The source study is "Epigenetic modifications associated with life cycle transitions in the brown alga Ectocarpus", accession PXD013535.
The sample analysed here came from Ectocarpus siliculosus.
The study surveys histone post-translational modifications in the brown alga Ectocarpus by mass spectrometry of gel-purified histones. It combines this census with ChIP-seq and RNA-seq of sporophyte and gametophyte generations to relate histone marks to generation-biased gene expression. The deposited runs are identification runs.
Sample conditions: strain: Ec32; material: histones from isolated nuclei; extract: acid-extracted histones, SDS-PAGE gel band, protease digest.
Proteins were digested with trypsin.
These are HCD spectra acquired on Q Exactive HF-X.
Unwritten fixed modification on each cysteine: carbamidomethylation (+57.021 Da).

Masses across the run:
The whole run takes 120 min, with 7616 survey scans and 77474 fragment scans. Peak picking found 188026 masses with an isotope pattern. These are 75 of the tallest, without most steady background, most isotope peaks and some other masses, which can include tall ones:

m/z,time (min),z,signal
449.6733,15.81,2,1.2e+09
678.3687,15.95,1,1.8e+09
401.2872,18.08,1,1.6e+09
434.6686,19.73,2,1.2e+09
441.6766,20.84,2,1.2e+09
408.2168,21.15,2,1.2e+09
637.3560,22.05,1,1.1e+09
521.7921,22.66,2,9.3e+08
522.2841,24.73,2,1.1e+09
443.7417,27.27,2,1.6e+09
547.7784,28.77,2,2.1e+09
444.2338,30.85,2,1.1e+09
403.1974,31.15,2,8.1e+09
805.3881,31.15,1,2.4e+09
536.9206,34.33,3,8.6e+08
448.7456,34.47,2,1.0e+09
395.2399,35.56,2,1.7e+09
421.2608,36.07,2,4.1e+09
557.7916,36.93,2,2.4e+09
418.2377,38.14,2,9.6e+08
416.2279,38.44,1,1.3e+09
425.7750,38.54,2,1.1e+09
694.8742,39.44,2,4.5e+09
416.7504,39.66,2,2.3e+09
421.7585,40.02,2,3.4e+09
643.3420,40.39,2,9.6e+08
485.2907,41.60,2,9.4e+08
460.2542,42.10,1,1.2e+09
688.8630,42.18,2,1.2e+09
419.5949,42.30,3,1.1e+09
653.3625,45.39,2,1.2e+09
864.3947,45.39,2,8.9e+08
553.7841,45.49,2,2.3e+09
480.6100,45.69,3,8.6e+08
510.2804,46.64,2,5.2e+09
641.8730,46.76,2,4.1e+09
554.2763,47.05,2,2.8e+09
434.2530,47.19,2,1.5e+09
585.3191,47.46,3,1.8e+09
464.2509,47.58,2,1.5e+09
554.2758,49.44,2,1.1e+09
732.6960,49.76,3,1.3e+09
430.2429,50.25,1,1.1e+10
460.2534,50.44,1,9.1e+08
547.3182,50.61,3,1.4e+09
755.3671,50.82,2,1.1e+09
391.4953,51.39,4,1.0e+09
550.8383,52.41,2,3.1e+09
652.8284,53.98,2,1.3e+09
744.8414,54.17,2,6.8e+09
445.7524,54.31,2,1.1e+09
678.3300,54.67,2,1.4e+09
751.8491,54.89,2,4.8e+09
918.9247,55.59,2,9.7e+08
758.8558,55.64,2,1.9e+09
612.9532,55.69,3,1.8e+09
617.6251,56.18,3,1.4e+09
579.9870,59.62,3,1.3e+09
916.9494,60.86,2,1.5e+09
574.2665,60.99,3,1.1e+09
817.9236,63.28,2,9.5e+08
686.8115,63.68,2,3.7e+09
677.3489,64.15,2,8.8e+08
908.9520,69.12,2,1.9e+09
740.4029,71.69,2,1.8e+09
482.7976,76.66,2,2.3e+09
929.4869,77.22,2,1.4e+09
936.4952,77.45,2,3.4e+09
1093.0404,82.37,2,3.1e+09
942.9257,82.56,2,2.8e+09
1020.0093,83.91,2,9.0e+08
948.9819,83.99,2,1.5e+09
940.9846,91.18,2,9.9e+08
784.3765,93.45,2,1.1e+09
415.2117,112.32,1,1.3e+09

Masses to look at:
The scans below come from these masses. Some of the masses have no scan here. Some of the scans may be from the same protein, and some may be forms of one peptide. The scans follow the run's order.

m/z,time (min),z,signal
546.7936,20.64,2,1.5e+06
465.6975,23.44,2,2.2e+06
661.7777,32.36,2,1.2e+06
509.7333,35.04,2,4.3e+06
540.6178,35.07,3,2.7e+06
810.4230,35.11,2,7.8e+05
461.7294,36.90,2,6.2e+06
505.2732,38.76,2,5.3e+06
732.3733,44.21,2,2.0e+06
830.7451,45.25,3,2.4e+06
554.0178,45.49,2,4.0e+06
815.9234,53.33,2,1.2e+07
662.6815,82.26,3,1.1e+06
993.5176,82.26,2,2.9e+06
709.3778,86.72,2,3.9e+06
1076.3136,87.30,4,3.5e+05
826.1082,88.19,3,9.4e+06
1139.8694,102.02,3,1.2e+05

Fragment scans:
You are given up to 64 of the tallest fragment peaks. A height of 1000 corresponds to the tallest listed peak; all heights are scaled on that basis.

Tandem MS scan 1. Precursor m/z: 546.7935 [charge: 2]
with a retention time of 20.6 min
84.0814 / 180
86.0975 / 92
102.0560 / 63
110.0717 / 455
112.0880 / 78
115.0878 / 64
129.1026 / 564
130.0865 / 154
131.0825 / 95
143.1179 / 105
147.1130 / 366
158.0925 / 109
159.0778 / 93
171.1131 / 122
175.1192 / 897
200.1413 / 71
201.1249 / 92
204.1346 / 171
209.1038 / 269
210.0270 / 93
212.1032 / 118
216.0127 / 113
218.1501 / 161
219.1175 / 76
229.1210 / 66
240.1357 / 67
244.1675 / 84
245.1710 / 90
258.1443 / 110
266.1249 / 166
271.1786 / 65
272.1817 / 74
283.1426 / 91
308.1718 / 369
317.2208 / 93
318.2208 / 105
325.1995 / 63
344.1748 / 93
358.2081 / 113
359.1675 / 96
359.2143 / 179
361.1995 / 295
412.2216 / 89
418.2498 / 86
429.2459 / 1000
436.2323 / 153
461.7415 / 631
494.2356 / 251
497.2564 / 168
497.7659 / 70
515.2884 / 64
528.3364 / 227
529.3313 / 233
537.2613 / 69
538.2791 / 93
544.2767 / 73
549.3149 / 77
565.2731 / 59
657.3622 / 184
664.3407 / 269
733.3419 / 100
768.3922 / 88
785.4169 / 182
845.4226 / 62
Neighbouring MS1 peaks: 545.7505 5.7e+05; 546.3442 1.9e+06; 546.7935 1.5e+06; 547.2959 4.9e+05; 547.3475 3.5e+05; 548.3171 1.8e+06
Best candidate: VAHQIDPNAK
Assignment confidence: 0.99
From: endo-1,4-beta-xylanase (xynA, D8LGR5)
Assignments:
147.1130,y1+ +K
218.1501,y2+ +A
429.2459,y4+ +PN
544.2767,y5+ +D
657.3622,y6+ +I
785.4169,y7+ +Q
461.7415,y8++ +H
497.2564,y9++ +A
171.1131,b2+ +VA
308.1718,b3+ +H
436.2323,b4+ +Q
549.3149,b5+ +I
664.3407,b6+ +D
129.1026,y1-H2O+
130.0865,y1-NH3+
200.1413,y2-H2O+
201.1249,y2-NH3+
412.2216,y4-NH3+
768.3922,y7-NH3+
143.1179,a2+
538.2791,precursor-NH3++
209.1038,internal-AH
212.1032,internal-PN
266.1249,internal-HQ
283.1426,internal-PNA
494.2356,internal-HQID
84.0814,imm. K-NH3
86.0975,imm. L/I
110.0717,imm. H

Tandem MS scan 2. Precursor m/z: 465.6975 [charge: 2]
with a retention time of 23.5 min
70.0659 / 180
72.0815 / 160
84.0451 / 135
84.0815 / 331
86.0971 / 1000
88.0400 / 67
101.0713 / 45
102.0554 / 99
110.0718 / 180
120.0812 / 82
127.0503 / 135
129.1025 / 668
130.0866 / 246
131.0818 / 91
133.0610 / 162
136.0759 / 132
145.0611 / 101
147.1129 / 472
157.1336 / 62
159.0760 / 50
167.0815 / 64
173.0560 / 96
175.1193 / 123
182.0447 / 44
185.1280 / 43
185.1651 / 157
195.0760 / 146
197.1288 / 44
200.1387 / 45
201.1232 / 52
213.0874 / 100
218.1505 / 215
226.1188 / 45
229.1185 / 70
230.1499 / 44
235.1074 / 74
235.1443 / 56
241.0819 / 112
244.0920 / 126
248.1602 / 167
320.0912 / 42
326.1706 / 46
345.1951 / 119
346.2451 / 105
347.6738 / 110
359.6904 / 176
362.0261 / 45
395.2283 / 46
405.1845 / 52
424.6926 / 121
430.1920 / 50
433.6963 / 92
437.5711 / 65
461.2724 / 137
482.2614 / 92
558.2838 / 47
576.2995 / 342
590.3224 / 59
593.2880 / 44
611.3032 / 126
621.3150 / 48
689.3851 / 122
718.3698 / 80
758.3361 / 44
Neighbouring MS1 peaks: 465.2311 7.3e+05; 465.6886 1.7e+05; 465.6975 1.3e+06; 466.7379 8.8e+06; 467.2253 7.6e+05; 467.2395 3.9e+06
Best candidate: GDM[Oxidation]ESFTK
Assignment confidence: 0.99
From: Uncharacterized protein (Esi_0246_0023, D7FT84)
Assignments:
147.1129,y1+ +K
248.1602,y2+ +T
395.2283,y3+ +F
482.2614,y4+ +S
611.3032,y5+ +E
758.3361,y6+ +M[Oxidation]
173.0560,b2+ +GD
320.0912,b3+ +M[Oxidation]
129.1025,y1-H2O+
130.0866,y1-NH3+
230.1499,y2-H2O+
593.2880,y5-H2O+
145.0611,a2+
433.6963,precursor-CH4SO++
84.0451,imm. E-H2O
84.0815,imm. K-NH3
88.0400,imm. D
102.0554,imm. E
120.0812,imm. F

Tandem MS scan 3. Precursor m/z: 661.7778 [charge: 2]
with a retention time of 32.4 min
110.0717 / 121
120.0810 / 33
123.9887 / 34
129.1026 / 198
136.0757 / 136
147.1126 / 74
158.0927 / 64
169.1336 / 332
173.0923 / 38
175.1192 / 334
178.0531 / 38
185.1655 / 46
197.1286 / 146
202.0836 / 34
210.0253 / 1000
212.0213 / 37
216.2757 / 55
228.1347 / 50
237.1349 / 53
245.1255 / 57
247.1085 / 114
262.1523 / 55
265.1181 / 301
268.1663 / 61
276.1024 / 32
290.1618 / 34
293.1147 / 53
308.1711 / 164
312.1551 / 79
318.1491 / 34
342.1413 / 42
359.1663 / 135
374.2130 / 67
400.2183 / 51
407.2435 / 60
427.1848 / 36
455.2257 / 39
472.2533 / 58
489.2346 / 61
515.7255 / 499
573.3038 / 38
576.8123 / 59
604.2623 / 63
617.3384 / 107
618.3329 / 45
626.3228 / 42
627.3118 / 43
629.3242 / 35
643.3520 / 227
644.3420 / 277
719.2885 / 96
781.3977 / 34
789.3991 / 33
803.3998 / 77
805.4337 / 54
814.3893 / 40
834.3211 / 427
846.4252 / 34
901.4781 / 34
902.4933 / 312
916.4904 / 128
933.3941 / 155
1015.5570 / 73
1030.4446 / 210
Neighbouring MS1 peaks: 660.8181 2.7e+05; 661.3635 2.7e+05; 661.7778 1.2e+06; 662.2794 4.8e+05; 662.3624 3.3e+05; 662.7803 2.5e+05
Best candidate: EYPVDDDDAQR
Assignment confidence: 0.99
From: Homoserine kinase (HSK, D8LL07)
Assignments:
175.1192,y1+ +R
374.2130,y3+ +AQ
933.3941,y8+
1030.4446,y9+ +P
515.7255,y9++
293.1147,b2+ +EY
489.2346,b4+ +PV
604.2623,b5+ +D
719.2885,b6+ +D
834.3211,b7+ +D
158.0927,y1-NH3+
265.1181,a2+
312.1551,internal-PVD
427.1848,internal-PVDD
136.0757,imm. Y

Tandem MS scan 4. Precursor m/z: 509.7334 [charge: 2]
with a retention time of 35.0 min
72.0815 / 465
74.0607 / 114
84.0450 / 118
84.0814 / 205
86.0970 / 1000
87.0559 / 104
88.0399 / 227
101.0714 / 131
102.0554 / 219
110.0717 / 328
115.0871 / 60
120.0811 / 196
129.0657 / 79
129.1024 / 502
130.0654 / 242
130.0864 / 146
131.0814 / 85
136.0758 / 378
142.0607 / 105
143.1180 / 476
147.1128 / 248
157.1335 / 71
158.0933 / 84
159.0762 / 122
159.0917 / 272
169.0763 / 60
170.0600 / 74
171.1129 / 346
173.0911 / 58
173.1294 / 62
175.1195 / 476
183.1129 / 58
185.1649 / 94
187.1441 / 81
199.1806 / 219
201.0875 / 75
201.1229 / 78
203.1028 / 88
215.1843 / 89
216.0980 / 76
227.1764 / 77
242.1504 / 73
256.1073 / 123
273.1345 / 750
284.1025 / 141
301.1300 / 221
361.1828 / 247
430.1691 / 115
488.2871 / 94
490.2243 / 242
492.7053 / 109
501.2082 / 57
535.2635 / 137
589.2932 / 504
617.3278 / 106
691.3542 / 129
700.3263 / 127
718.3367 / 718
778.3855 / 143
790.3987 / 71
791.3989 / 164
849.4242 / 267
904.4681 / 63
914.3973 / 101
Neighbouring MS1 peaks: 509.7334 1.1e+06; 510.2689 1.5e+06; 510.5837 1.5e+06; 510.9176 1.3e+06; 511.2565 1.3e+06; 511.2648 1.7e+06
Best candidate: NWEVEGER
Assignment confidence: 0.99
From: Uncharacterized protein (Esi_0257_0007, D7FTT3)
Assignments:
175.1195,y1+ +R
361.1828,y3+ +GE
490.2243,y4+ +E
589.2932,y5+ +V
718.3367,y6+ +E
301.1300,b2+ +NW
430.1691,b3+ +E
158.0933,y1-NH3+
700.3263,y6-H2O+
284.1025,b2-NH3+
87.0559,a1+
273.1345,a2+
72.0815,imm. V
84.0450,imm. E-H2O
102.0554,imm. E
159.0917,imm. W
Likely also present: AVASGVSLCR, 2+, precursor 510.27. Ions: b2+ 171.1129, b3+ 242.1504, y4+ 535.2635, y6+ 691.3542, y7+ 778.3855, y8+ 849.4242

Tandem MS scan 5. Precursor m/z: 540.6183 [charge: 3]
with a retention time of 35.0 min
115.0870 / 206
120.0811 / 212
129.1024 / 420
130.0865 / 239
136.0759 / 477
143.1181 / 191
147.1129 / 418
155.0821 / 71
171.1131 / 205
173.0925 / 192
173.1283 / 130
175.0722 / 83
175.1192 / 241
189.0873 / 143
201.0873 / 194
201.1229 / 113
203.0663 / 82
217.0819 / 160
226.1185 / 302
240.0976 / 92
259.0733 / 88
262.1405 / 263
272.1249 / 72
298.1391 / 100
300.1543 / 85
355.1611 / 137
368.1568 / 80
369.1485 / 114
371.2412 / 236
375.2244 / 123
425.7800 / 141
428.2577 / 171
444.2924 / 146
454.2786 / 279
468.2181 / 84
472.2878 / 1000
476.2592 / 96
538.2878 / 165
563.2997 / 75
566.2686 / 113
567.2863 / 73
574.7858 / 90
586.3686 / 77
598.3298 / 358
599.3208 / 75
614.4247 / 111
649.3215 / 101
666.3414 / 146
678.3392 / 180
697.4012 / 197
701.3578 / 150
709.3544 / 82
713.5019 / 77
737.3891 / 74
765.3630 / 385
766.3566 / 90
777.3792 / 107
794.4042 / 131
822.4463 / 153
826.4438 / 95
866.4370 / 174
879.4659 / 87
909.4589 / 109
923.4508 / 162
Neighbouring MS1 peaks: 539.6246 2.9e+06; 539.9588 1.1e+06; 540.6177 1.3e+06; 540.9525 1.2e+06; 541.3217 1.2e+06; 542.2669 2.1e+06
Best candidate: RTLTPQEQQYLDK
Assignment confidence: 0.99
From: Uncharacterized protein (Esi_0246_0023, D7FT84)
Assignments:
147.1129,y1+ +K
262.1405,y2+ +D
375.2244,y3+ +L
538.2878,y4+ +Y
666.3414,y5+ +Q
794.4042,y6+ +Q
923.4508,y7+ +E
574.7858,y9++ +PQ
371.2412,b3+ +RTL
472.2878,b4+ +T
697.4012,b6+ +PQ
826.4438,b7+ +E
129.1024,y1-H2O+
130.0865,y1-NH3+
649.3215,y5-NH3+
777.3792,y6-NH3+
566.2686,y9-NH3++
454.2786,b4-H2O+
444.2924,a4+
355.1611,internal-PQE
136.0759,imm. Y
Likely also present: SGSHVVLAALK, 2+, precursor 541.32. Ions: b5+ 468.2181, b6+ 567.2863, y6+ 614.4247, b9+ 822.4463

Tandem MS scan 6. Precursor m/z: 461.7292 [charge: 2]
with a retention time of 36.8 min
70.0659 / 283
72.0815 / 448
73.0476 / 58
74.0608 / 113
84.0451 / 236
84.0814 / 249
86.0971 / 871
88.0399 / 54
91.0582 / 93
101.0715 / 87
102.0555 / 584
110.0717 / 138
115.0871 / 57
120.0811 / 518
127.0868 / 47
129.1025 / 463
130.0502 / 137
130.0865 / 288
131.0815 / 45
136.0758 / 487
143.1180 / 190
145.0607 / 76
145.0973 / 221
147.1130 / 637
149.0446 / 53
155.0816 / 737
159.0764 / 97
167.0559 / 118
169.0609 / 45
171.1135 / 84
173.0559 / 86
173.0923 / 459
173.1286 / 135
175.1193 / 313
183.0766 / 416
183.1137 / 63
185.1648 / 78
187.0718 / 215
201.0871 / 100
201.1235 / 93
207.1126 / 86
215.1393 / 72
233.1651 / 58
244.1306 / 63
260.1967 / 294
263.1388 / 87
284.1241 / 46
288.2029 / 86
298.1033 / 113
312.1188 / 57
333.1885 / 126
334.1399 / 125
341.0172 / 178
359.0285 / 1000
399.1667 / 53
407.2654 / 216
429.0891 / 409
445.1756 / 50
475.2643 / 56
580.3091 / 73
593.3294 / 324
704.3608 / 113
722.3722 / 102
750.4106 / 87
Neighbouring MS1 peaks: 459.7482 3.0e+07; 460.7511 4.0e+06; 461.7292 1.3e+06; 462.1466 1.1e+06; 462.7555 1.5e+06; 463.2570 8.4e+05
Best candidate: EAEGEFLK
Assignment confidence: 0.99
From: Uncharacterized protein (Esi_0246_0023, D7FT84)
Assignments:
147.1130,y1+ +K
260.1967,y2+ +L
407.2654,y3+ +F
593.3294,y5+ +GE
722.3722,y6+ +E
201.0871,b2+ +EA
129.1025,y1-H2O+
130.0865,y1-NH3+
704.3608,y6-H2O+
183.0766,b2-H2O+
312.1188,b3-H2O+
102.0555,a1+
173.0923,a2+
334.1399,internal-GEF
84.0451,imm. E-H2O
84.0814,imm. K-NH3
86.0971,imm. L/I
120.0811,imm. F

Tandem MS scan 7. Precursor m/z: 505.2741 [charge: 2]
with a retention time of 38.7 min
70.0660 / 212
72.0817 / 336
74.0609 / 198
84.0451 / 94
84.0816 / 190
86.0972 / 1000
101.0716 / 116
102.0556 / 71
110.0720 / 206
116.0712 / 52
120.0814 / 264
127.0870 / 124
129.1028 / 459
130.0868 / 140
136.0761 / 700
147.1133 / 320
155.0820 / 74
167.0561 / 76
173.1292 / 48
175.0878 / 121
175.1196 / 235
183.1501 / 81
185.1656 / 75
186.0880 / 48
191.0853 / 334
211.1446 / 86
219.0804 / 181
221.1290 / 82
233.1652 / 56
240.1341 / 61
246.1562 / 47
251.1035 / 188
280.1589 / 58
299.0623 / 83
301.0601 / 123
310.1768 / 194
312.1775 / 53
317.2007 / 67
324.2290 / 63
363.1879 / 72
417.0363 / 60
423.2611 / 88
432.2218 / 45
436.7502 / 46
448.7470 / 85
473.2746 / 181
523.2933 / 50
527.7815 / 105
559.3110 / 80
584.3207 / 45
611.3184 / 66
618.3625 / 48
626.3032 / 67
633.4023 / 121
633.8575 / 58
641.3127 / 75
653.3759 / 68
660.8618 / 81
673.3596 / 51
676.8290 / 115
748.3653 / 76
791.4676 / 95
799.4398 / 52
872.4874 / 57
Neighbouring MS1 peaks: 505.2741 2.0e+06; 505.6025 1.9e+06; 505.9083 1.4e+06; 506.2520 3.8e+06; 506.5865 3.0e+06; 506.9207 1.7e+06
Best candidate: M[Oxidation]ASAPIIYK
Assignment confidence: 0.99
From: Uncharacterized protein (Esi_0246_0023, D7FT84)
Assignments:
147.1133,y1+ +K
310.1768,y2+ +Y
423.2611,y3+ +I
633.4023,y5+ +PI
317.2007,y5++
791.4676,y7+ +SA
219.0804,b2+ +M[Oxidation]A
129.1028,y1-H2O+
130.0868,y1-NH3+
155.0820,b2-CH4SO+
799.4398,b8-CH4SO+
191.0853,a2+
473.2746,precursor-CH4SO++
324.2290,internal-PII
70.0660,imm. P
84.0816,imm. K-NH3
86.0972,imm. L/I
136.0761,imm. Y

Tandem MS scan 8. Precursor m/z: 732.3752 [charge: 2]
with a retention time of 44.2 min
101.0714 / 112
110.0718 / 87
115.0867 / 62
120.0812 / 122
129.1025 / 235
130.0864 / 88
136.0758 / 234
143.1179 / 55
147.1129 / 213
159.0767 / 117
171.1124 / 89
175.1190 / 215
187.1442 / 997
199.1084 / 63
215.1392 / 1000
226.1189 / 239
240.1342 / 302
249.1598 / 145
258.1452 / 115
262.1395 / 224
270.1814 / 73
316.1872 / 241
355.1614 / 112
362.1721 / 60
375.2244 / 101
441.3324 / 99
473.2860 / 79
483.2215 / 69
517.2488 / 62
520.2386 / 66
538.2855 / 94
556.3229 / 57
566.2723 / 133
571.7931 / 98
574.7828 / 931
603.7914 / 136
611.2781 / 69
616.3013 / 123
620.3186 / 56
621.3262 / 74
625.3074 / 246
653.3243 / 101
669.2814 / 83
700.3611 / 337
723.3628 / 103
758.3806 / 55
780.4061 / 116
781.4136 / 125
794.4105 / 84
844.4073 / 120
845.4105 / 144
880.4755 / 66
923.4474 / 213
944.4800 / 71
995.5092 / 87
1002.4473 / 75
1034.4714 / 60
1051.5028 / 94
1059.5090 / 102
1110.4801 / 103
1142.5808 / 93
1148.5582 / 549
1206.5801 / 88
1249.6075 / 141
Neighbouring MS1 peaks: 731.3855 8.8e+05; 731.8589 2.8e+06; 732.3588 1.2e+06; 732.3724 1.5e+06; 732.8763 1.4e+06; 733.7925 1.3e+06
Relative to scan 5, the neutral mass is about 156.10 Da lighter. Recurring here: that scan's y1+, y2+, y3+, y4+, y6+, y7+ and y9++. Moved by the same mass: scan 5's b3+ to 215.1392 (b2+ here), b4+ to 316.1872 (b3+ here).
Best candidate: TLTPQEQQYLDK
Assignment confidence: 0.99
From: Uncharacterized protein (Esi_0246_0023, D7FT84)
Assignments:
147.1129,y1+ +K
262.1395,y2+ +D
375.2244,y3+ +L
538.2855,y4+ +Y
794.4105,y6+ +QQ
923.4474,y7+ +E
1051.5028,y8+ +Q
1148.5582,y9+ +P
574.7828,y9++
1249.6075,y10+ +T
625.3074,y10++
215.1392,b2+ +TL
316.1872,b3+ +T
129.1025,y1-H2O+
130.0864,y1-NH3+
1034.4714,y8-NH3+
517.2488,y8-H2O++
566.2723,y9-NH3++
616.3013,y10-H2O++
187.1442,a2+
723.3628,precursor-H2O++
171.1124,internal-TP-CO
199.1084,internal-TP
226.1189,internal-PQ
355.1614,internal-PQE
483.2215,internal-PQEQ
611.2781,internal-PQEQQ
101.0714,imm. Q
136.0758,imm. Y
Likely also present: ASVFDVSHM[Oxidation]GQIR, 2+, precursor 731.86. Ions: b2+ 159.0767, y1+ 175.1190, b3+ 258.1452, y4+ 473.2860, b5+ 520.2386, y5+ 620.3186, y7+ 844.4073

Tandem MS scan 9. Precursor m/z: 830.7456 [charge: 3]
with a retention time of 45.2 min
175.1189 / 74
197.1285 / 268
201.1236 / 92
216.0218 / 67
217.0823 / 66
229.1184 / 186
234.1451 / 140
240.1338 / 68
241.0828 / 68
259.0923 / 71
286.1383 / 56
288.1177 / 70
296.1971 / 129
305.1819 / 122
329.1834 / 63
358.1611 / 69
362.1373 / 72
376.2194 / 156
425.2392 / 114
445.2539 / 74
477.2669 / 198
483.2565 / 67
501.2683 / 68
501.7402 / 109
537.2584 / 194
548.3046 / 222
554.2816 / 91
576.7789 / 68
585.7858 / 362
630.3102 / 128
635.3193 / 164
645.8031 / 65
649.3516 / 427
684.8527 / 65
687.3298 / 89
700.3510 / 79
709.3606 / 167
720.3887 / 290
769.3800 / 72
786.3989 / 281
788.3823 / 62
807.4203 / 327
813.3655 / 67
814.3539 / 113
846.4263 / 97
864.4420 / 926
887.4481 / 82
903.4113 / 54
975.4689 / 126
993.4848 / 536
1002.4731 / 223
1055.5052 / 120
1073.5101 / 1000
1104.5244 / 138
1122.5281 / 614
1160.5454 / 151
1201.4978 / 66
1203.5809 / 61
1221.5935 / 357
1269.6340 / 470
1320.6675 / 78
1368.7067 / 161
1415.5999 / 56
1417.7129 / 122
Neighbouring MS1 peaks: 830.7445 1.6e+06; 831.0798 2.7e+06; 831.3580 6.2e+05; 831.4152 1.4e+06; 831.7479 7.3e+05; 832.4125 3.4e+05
Best candidate: KEATAEGVTDAPVVEEGSATATAASK
Assignment confidence: 0.99
From: Uncharacterized protein (Esi_0246_0023, D7FT84)
Assignments:
234.1451,y2+ +SK
305.1819,y3+ +A
376.2194,y4+ +A
477.2669,y5+ +T
548.3046,y6+ +A
649.3516,y7+ +T
720.3887,y8+ +A
807.4203,y9+ +S
864.4420,y10+ +G
993.4848,y11+ +E
1122.5281,y12+ +E
1221.5935,y13+ +V
1320.6675,y14+ +V
1417.7129,y15+ +P
709.3606,y15++
329.1834,b3+ +KEA
501.2683,b5+ +TA
630.3102,b6+ +E
687.3298,b7+ +G
786.3989,b8+ +V
887.4481,b9+ +T
1002.4731,b10+ +D
501.7402,b10++
1073.5101,b11+ +A
537.2584,b11++
585.7858,b12++ +P
1269.6340,b13+ +V
635.3193,b13++
1368.7067,b14+ +V
684.8527,b14++
846.4263,y10-H2O+
975.4689,y11-H2O+
1104.5244,y12-H2O+
1203.5809,y13-H2O+
700.3510,y15-H2O++
240.1338,b2-H2O+
483.2565,b5-H2O+
769.3800,b8-NH3+
1055.5052,b11-H2O+
576.7789,b12-H2O++
197.1285,internal-PV
201.1236,internal-VT
217.0823,internal-TD
229.1184,internal-VE
241.0828,internal-EE-H2O
259.0923,internal-EE
286.1383,internal-EGV
288.1177,internal-TDA
296.1971,internal-PVV
358.1611,internal-VEE
425.2392,internal-PVVE
554.2816,internal-PVVEE

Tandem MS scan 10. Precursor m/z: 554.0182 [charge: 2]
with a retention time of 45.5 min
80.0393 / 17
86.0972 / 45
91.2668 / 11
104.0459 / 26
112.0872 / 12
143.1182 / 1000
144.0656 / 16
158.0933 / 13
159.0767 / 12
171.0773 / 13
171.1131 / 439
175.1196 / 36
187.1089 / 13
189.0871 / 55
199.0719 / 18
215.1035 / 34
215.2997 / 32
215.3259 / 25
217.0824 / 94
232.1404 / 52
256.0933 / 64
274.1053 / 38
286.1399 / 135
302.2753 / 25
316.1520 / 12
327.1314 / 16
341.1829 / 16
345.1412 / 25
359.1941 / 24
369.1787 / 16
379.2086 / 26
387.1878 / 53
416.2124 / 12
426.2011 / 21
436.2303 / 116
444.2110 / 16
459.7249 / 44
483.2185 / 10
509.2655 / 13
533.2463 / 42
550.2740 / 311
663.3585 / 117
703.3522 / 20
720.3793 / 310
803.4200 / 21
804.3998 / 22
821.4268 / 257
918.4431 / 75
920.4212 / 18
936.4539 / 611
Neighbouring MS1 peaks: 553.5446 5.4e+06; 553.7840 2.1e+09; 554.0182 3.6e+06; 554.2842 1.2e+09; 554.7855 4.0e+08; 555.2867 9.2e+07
Best candidate: unassigned

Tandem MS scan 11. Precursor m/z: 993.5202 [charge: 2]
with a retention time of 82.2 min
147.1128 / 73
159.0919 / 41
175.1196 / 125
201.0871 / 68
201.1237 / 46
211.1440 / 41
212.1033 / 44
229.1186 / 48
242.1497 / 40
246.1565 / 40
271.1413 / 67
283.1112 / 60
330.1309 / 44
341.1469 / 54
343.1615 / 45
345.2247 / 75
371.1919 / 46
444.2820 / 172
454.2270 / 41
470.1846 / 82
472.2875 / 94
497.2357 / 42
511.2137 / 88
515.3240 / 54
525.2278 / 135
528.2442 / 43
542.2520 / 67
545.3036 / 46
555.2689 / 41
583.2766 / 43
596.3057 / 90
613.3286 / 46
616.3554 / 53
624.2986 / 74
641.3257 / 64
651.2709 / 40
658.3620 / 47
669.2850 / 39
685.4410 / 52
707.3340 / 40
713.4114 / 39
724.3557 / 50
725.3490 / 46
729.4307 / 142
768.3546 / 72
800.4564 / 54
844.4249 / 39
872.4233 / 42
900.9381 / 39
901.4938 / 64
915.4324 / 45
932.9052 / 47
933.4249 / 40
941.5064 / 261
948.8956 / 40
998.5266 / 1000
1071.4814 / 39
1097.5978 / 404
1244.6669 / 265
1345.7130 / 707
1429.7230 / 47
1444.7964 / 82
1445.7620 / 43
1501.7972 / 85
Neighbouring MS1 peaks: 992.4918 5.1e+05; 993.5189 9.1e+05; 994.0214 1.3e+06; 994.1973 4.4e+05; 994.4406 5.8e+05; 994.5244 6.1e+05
Best candidate: AALDNGVTFVGPDLAAEVAR
Assignment confidence: 0.99
From: Uncharacterized protein (Esi_0246_0023, D7FT84)
Assignments:
175.1196,y1+ +R
246.1565,y2+ +A
345.2247,y3+ +V
545.3036,y5+ +AE
729.4307,y7+ +LA
941.5064,y9+ +PD
998.5266,y10+ +G
1097.5978,y11+ +V
1244.6669,y12+ +F
1345.7130,y13+ +T
1501.7972,y15+ +GV
371.1919,b4+
542.2520,b6+ +NG
641.3257,b7+ +V
525.2278,b6-NH3+
624.2986,b7-NH3+
725.3490,b8-NH3+
872.4233,b9-NH3+
613.3286,a7+
201.0871,internal-AE
201.1237,internal-VT
229.1186,internal-LD
271.1413,internal-NGV
343.1615,internal-LDN

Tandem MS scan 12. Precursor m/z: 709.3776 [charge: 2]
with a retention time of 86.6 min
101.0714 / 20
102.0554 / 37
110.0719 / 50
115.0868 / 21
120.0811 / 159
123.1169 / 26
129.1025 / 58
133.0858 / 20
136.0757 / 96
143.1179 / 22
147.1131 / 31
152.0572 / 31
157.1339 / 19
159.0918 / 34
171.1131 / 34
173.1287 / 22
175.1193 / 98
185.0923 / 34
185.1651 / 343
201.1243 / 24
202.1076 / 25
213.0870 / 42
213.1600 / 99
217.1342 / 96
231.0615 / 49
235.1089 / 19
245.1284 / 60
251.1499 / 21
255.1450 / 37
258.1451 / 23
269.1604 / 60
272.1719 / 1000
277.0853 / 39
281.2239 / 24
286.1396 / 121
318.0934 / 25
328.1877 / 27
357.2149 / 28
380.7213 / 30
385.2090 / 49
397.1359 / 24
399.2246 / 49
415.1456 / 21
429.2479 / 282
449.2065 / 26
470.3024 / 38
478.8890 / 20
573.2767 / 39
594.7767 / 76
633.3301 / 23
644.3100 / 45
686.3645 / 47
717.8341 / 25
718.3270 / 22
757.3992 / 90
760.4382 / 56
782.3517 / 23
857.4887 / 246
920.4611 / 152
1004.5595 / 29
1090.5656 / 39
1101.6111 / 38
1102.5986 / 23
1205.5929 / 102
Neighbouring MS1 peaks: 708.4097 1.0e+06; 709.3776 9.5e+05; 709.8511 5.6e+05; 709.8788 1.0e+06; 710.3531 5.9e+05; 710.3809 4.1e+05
Best candidate: LVDGLYALWDPR
Assignment confidence: 0.99
From: Uncharacterized protein (Esi_0246_0023, D7FT84)
Assignments:
175.1193,y1+ +R
272.1719,y2+ +P
573.2767,y4+ +WD
686.3645,y5+ +L
757.3992,y6+ +A
920.4611,y7+ +Y
1090.5656,y9+ +GL
1205.5929,y10+ +D
213.1600,b2+ +LV
328.1877,b3+ +D
385.2090,b4+ +G
255.1450,y2-NH3+
185.1651,a2+
357.2149,a4+
143.1179,internal-GL-CO
171.1131,internal-GL
185.0923,internal-DP-CO
213.0870,internal-DP
235.1089,internal-YA
286.1396,internal-DGL
449.2065,internal-DGLY
136.0757,imm. Y
159.0918,imm. W

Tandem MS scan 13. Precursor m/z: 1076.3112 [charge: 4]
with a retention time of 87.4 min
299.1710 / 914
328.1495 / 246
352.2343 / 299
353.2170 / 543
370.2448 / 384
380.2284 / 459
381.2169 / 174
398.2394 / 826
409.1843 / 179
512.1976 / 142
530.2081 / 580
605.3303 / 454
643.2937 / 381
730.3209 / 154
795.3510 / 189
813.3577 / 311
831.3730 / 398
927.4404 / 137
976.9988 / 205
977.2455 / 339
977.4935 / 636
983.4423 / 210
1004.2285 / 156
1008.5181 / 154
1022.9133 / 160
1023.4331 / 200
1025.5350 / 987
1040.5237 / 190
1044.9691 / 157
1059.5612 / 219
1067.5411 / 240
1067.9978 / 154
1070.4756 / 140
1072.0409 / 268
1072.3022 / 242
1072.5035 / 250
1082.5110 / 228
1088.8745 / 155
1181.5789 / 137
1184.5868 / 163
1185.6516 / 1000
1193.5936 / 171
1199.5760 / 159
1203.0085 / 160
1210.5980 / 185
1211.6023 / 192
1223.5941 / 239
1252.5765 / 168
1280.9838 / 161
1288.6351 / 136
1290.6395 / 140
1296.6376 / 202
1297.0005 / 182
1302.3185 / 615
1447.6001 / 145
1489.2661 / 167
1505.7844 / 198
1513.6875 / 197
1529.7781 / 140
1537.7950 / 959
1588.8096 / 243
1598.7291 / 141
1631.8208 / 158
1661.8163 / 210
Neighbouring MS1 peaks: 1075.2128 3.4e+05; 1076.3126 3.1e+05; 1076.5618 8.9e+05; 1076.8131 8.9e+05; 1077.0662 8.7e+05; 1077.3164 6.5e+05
Best candidate: QLGVPETSDISTPPQNM[Oxidation]LLLHSATELAEKPELIQPFVDK
Assignment confidence: 0.60
Close rivals: something unlisted - 0.40
From: Spherulin 4 (Esi_0098_0003, D7G9D4), if the peptide is right
Assignments:
605.3303,y5+
1185.6516,y10+
1489.2661,y26++
1537.7950,y27++ +P
1025.5350,y27+++
1302.3185,y35+++
299.1710,b3+ +QLG
398.2394,b4+ +V
927.4404,b9+
1040.5237,b10+ +I
1223.5941,b23++
380.2284,b4-H2O+
381.2169,b4-NH3+
1210.5980,b12-H2O+
1211.6023,b12-NH3+
370.2448,a4+
1072.0409,precursor-NH3++++
328.1495,internal-PET
530.2081,internal-PETSD
643.2937,internal-PETSDI

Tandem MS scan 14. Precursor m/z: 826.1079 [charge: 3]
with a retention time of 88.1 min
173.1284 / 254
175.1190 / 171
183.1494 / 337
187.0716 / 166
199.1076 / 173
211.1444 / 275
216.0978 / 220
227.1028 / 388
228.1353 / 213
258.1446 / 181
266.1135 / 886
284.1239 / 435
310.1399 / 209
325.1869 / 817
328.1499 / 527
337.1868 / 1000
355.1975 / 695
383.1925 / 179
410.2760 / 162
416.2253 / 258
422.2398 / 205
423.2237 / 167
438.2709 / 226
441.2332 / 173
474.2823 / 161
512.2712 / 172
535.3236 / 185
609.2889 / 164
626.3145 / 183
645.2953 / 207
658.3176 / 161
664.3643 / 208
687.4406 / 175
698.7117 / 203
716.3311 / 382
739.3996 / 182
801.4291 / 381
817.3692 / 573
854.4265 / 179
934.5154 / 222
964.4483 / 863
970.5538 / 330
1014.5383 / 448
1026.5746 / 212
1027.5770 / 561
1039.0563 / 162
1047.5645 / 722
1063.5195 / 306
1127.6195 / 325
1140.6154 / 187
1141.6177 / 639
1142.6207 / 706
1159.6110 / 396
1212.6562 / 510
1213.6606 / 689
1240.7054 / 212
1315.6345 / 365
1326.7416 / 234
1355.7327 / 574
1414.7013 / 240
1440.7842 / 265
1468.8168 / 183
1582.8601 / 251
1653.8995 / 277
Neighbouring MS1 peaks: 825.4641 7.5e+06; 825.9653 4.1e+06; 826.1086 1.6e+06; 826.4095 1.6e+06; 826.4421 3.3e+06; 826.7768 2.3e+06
Best candidate: EGPVPETIANIDLINVHELGFAK
Assignment confidence: 0.99
From: Uncharacterized protein (Esi_0246_0023, D7FT84)
Assignments:
422.2398,y4+
535.3236,y5+ +L
664.3643,y6+ +E
801.4291,y7+ +H
1014.5383,y9+ +NV
1127.6195,y10+ +I
1240.7054,y11+ +L
1355.7327,y12+ +D
1468.8168,y13+ +I
1582.8601,y14+ +N
1653.8995,y15+ +A
934.5154,y17++ +TI
1047.5645,y19++ +PE
187.0716,b2+ +EG
284.1239,b3+ +P
383.1925,b4+ +V
609.2889,b6+ +PE
1039.0563,y19-NH3++
266.1135,b3-H2O+
355.1975,a4+
310.1399,internal-PET-H2O
328.1499,internal-PET
423.2237,internal-PVPE
441.2332,internal-PETI
512.2712,internal-PETIA
626.3145,internal-PETIAN
Likely also present: SLGISPFHEFAEVVFTANDSGPR, 3+, precursor 826.41. Ions: y1+ 175.1190, b3+ 258.1446, y4+ 416.2253, y6+ 645.2953, y7+ 716.3311, y9+ 964.4483, y10+ 1063.5195, b12+ 1315.6345, b13+ 1414.7013

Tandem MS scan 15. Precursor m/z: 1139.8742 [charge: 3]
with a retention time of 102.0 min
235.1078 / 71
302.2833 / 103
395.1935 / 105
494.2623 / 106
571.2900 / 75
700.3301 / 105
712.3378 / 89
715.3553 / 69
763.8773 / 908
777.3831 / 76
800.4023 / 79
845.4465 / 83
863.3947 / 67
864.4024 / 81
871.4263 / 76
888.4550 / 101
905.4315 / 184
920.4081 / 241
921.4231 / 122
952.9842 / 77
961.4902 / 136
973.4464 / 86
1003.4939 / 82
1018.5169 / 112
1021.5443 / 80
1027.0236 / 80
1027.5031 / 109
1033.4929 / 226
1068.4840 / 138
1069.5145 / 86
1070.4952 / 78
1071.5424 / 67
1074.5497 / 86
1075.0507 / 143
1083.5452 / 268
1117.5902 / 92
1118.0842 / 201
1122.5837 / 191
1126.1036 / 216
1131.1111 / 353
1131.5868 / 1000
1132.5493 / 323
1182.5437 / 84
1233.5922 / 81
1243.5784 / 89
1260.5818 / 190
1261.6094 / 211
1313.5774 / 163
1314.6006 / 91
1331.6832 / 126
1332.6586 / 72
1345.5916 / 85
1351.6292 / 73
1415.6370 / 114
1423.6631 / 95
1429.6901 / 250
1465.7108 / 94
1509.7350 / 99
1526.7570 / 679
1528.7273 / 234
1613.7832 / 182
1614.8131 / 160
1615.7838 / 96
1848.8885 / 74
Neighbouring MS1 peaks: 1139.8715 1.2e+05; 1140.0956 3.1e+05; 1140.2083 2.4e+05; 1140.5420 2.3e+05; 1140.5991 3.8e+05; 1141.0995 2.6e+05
Best candidate: VVFNTGQAADEQYFSFSPPAEVLGYENYFK
Assignment confidence: 0.99
From: Spherulin 4 (Esi_0098_0003, D7G9D4)
Assignments:
571.2900,y4+
700.3301,y5+ +E
863.3947,y6+ +Y
920.4081,y7+ +G
1033.4929,y8+ +L
1261.6094,y10+ +EV
1332.6586,y11+ +A
1429.6901,y12+ +P
715.3553,y12++
1526.7570,y13+ +P
763.8773,y13++
1613.7832,y14+ +S
888.4550,b9+
1003.4939,b10+ +D
1132.5493,b11+ +E
1260.5818,b12+ +Q
1423.6631,b13+ +Y
1509.7350,y13-NH3+
1070.4952,y18-H2O++
800.4023,b8-NH3+
871.4263,b9-NH3+
1243.5784,b12-NH3+
235.1078,internal-FS
395.1935,internal-PPAE
494.2623,internal-PPAEV

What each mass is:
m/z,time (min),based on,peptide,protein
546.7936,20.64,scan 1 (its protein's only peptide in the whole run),VAHQIDPNAK,xynA (rests on one peptide)
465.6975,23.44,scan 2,GDM[Oxidation]ESFTK,Uncharacterized protein (D7FT84)
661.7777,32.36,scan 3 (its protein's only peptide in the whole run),EYPVDDDDAQR,HSK (rests on one peptide)
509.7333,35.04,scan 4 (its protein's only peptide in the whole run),NWEVEGER,Uncharacterized protein (D7FTT3) (rests on one peptide)
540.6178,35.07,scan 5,RTLTPQEQQYLDK,Uncharacterized protein (D7FT84)
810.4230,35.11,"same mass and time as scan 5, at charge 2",RTLTPQEQQYLDK,Uncharacterized protein (D7FT84)
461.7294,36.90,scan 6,EAEGEFLK,Uncharacterized protein (D7FT84)
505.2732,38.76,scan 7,M[Oxidation]ASAPIIYK,Uncharacterized protein (D7FT84)
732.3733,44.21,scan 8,TLTPQEQQYLDK,Uncharacterized protein (D7FT84)
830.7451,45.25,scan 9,KEATAEGVTDAPVVEEGSATATAASK,Uncharacterized protein (D7FT84)
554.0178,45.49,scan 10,unlabelled,-
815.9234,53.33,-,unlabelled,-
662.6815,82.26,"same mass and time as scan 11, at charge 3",AALDNGVTFVGPDLAAEVAR,Uncharacterized protein (D7FT84)
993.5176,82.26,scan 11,AALDNGVTFVGPDLAAEVAR,Uncharacterized protein (D7FT84)
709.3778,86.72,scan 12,LVDGLYALWDPR,Uncharacterized protein (D7FT84)
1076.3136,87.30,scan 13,QLGVPETSDISTPPQNM[Oxidation]LLLHSATELAEKPELIQPFVDK (uncertain),"Spherulin 4 (D7G9D4), if the peptide is right"
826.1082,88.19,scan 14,EGPVPETIANIDLINVHELGFAK,Uncharacterized protein (D7FT84)
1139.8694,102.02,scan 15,VVFNTGQAADEQYFSFSPPAEVLGYENYFK,Spherulin 4 (D7G9D4)

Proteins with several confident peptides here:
- Scans 2, 5, 6, 7, 8, 9, 11, 12 and 14: 9 peptides of Uncharacterized protein (Esi_0246_0023, D7FT84). These scans cover residues 59-84, 110-131, 185-192, 202-236 and 275-302 of its 314 residues.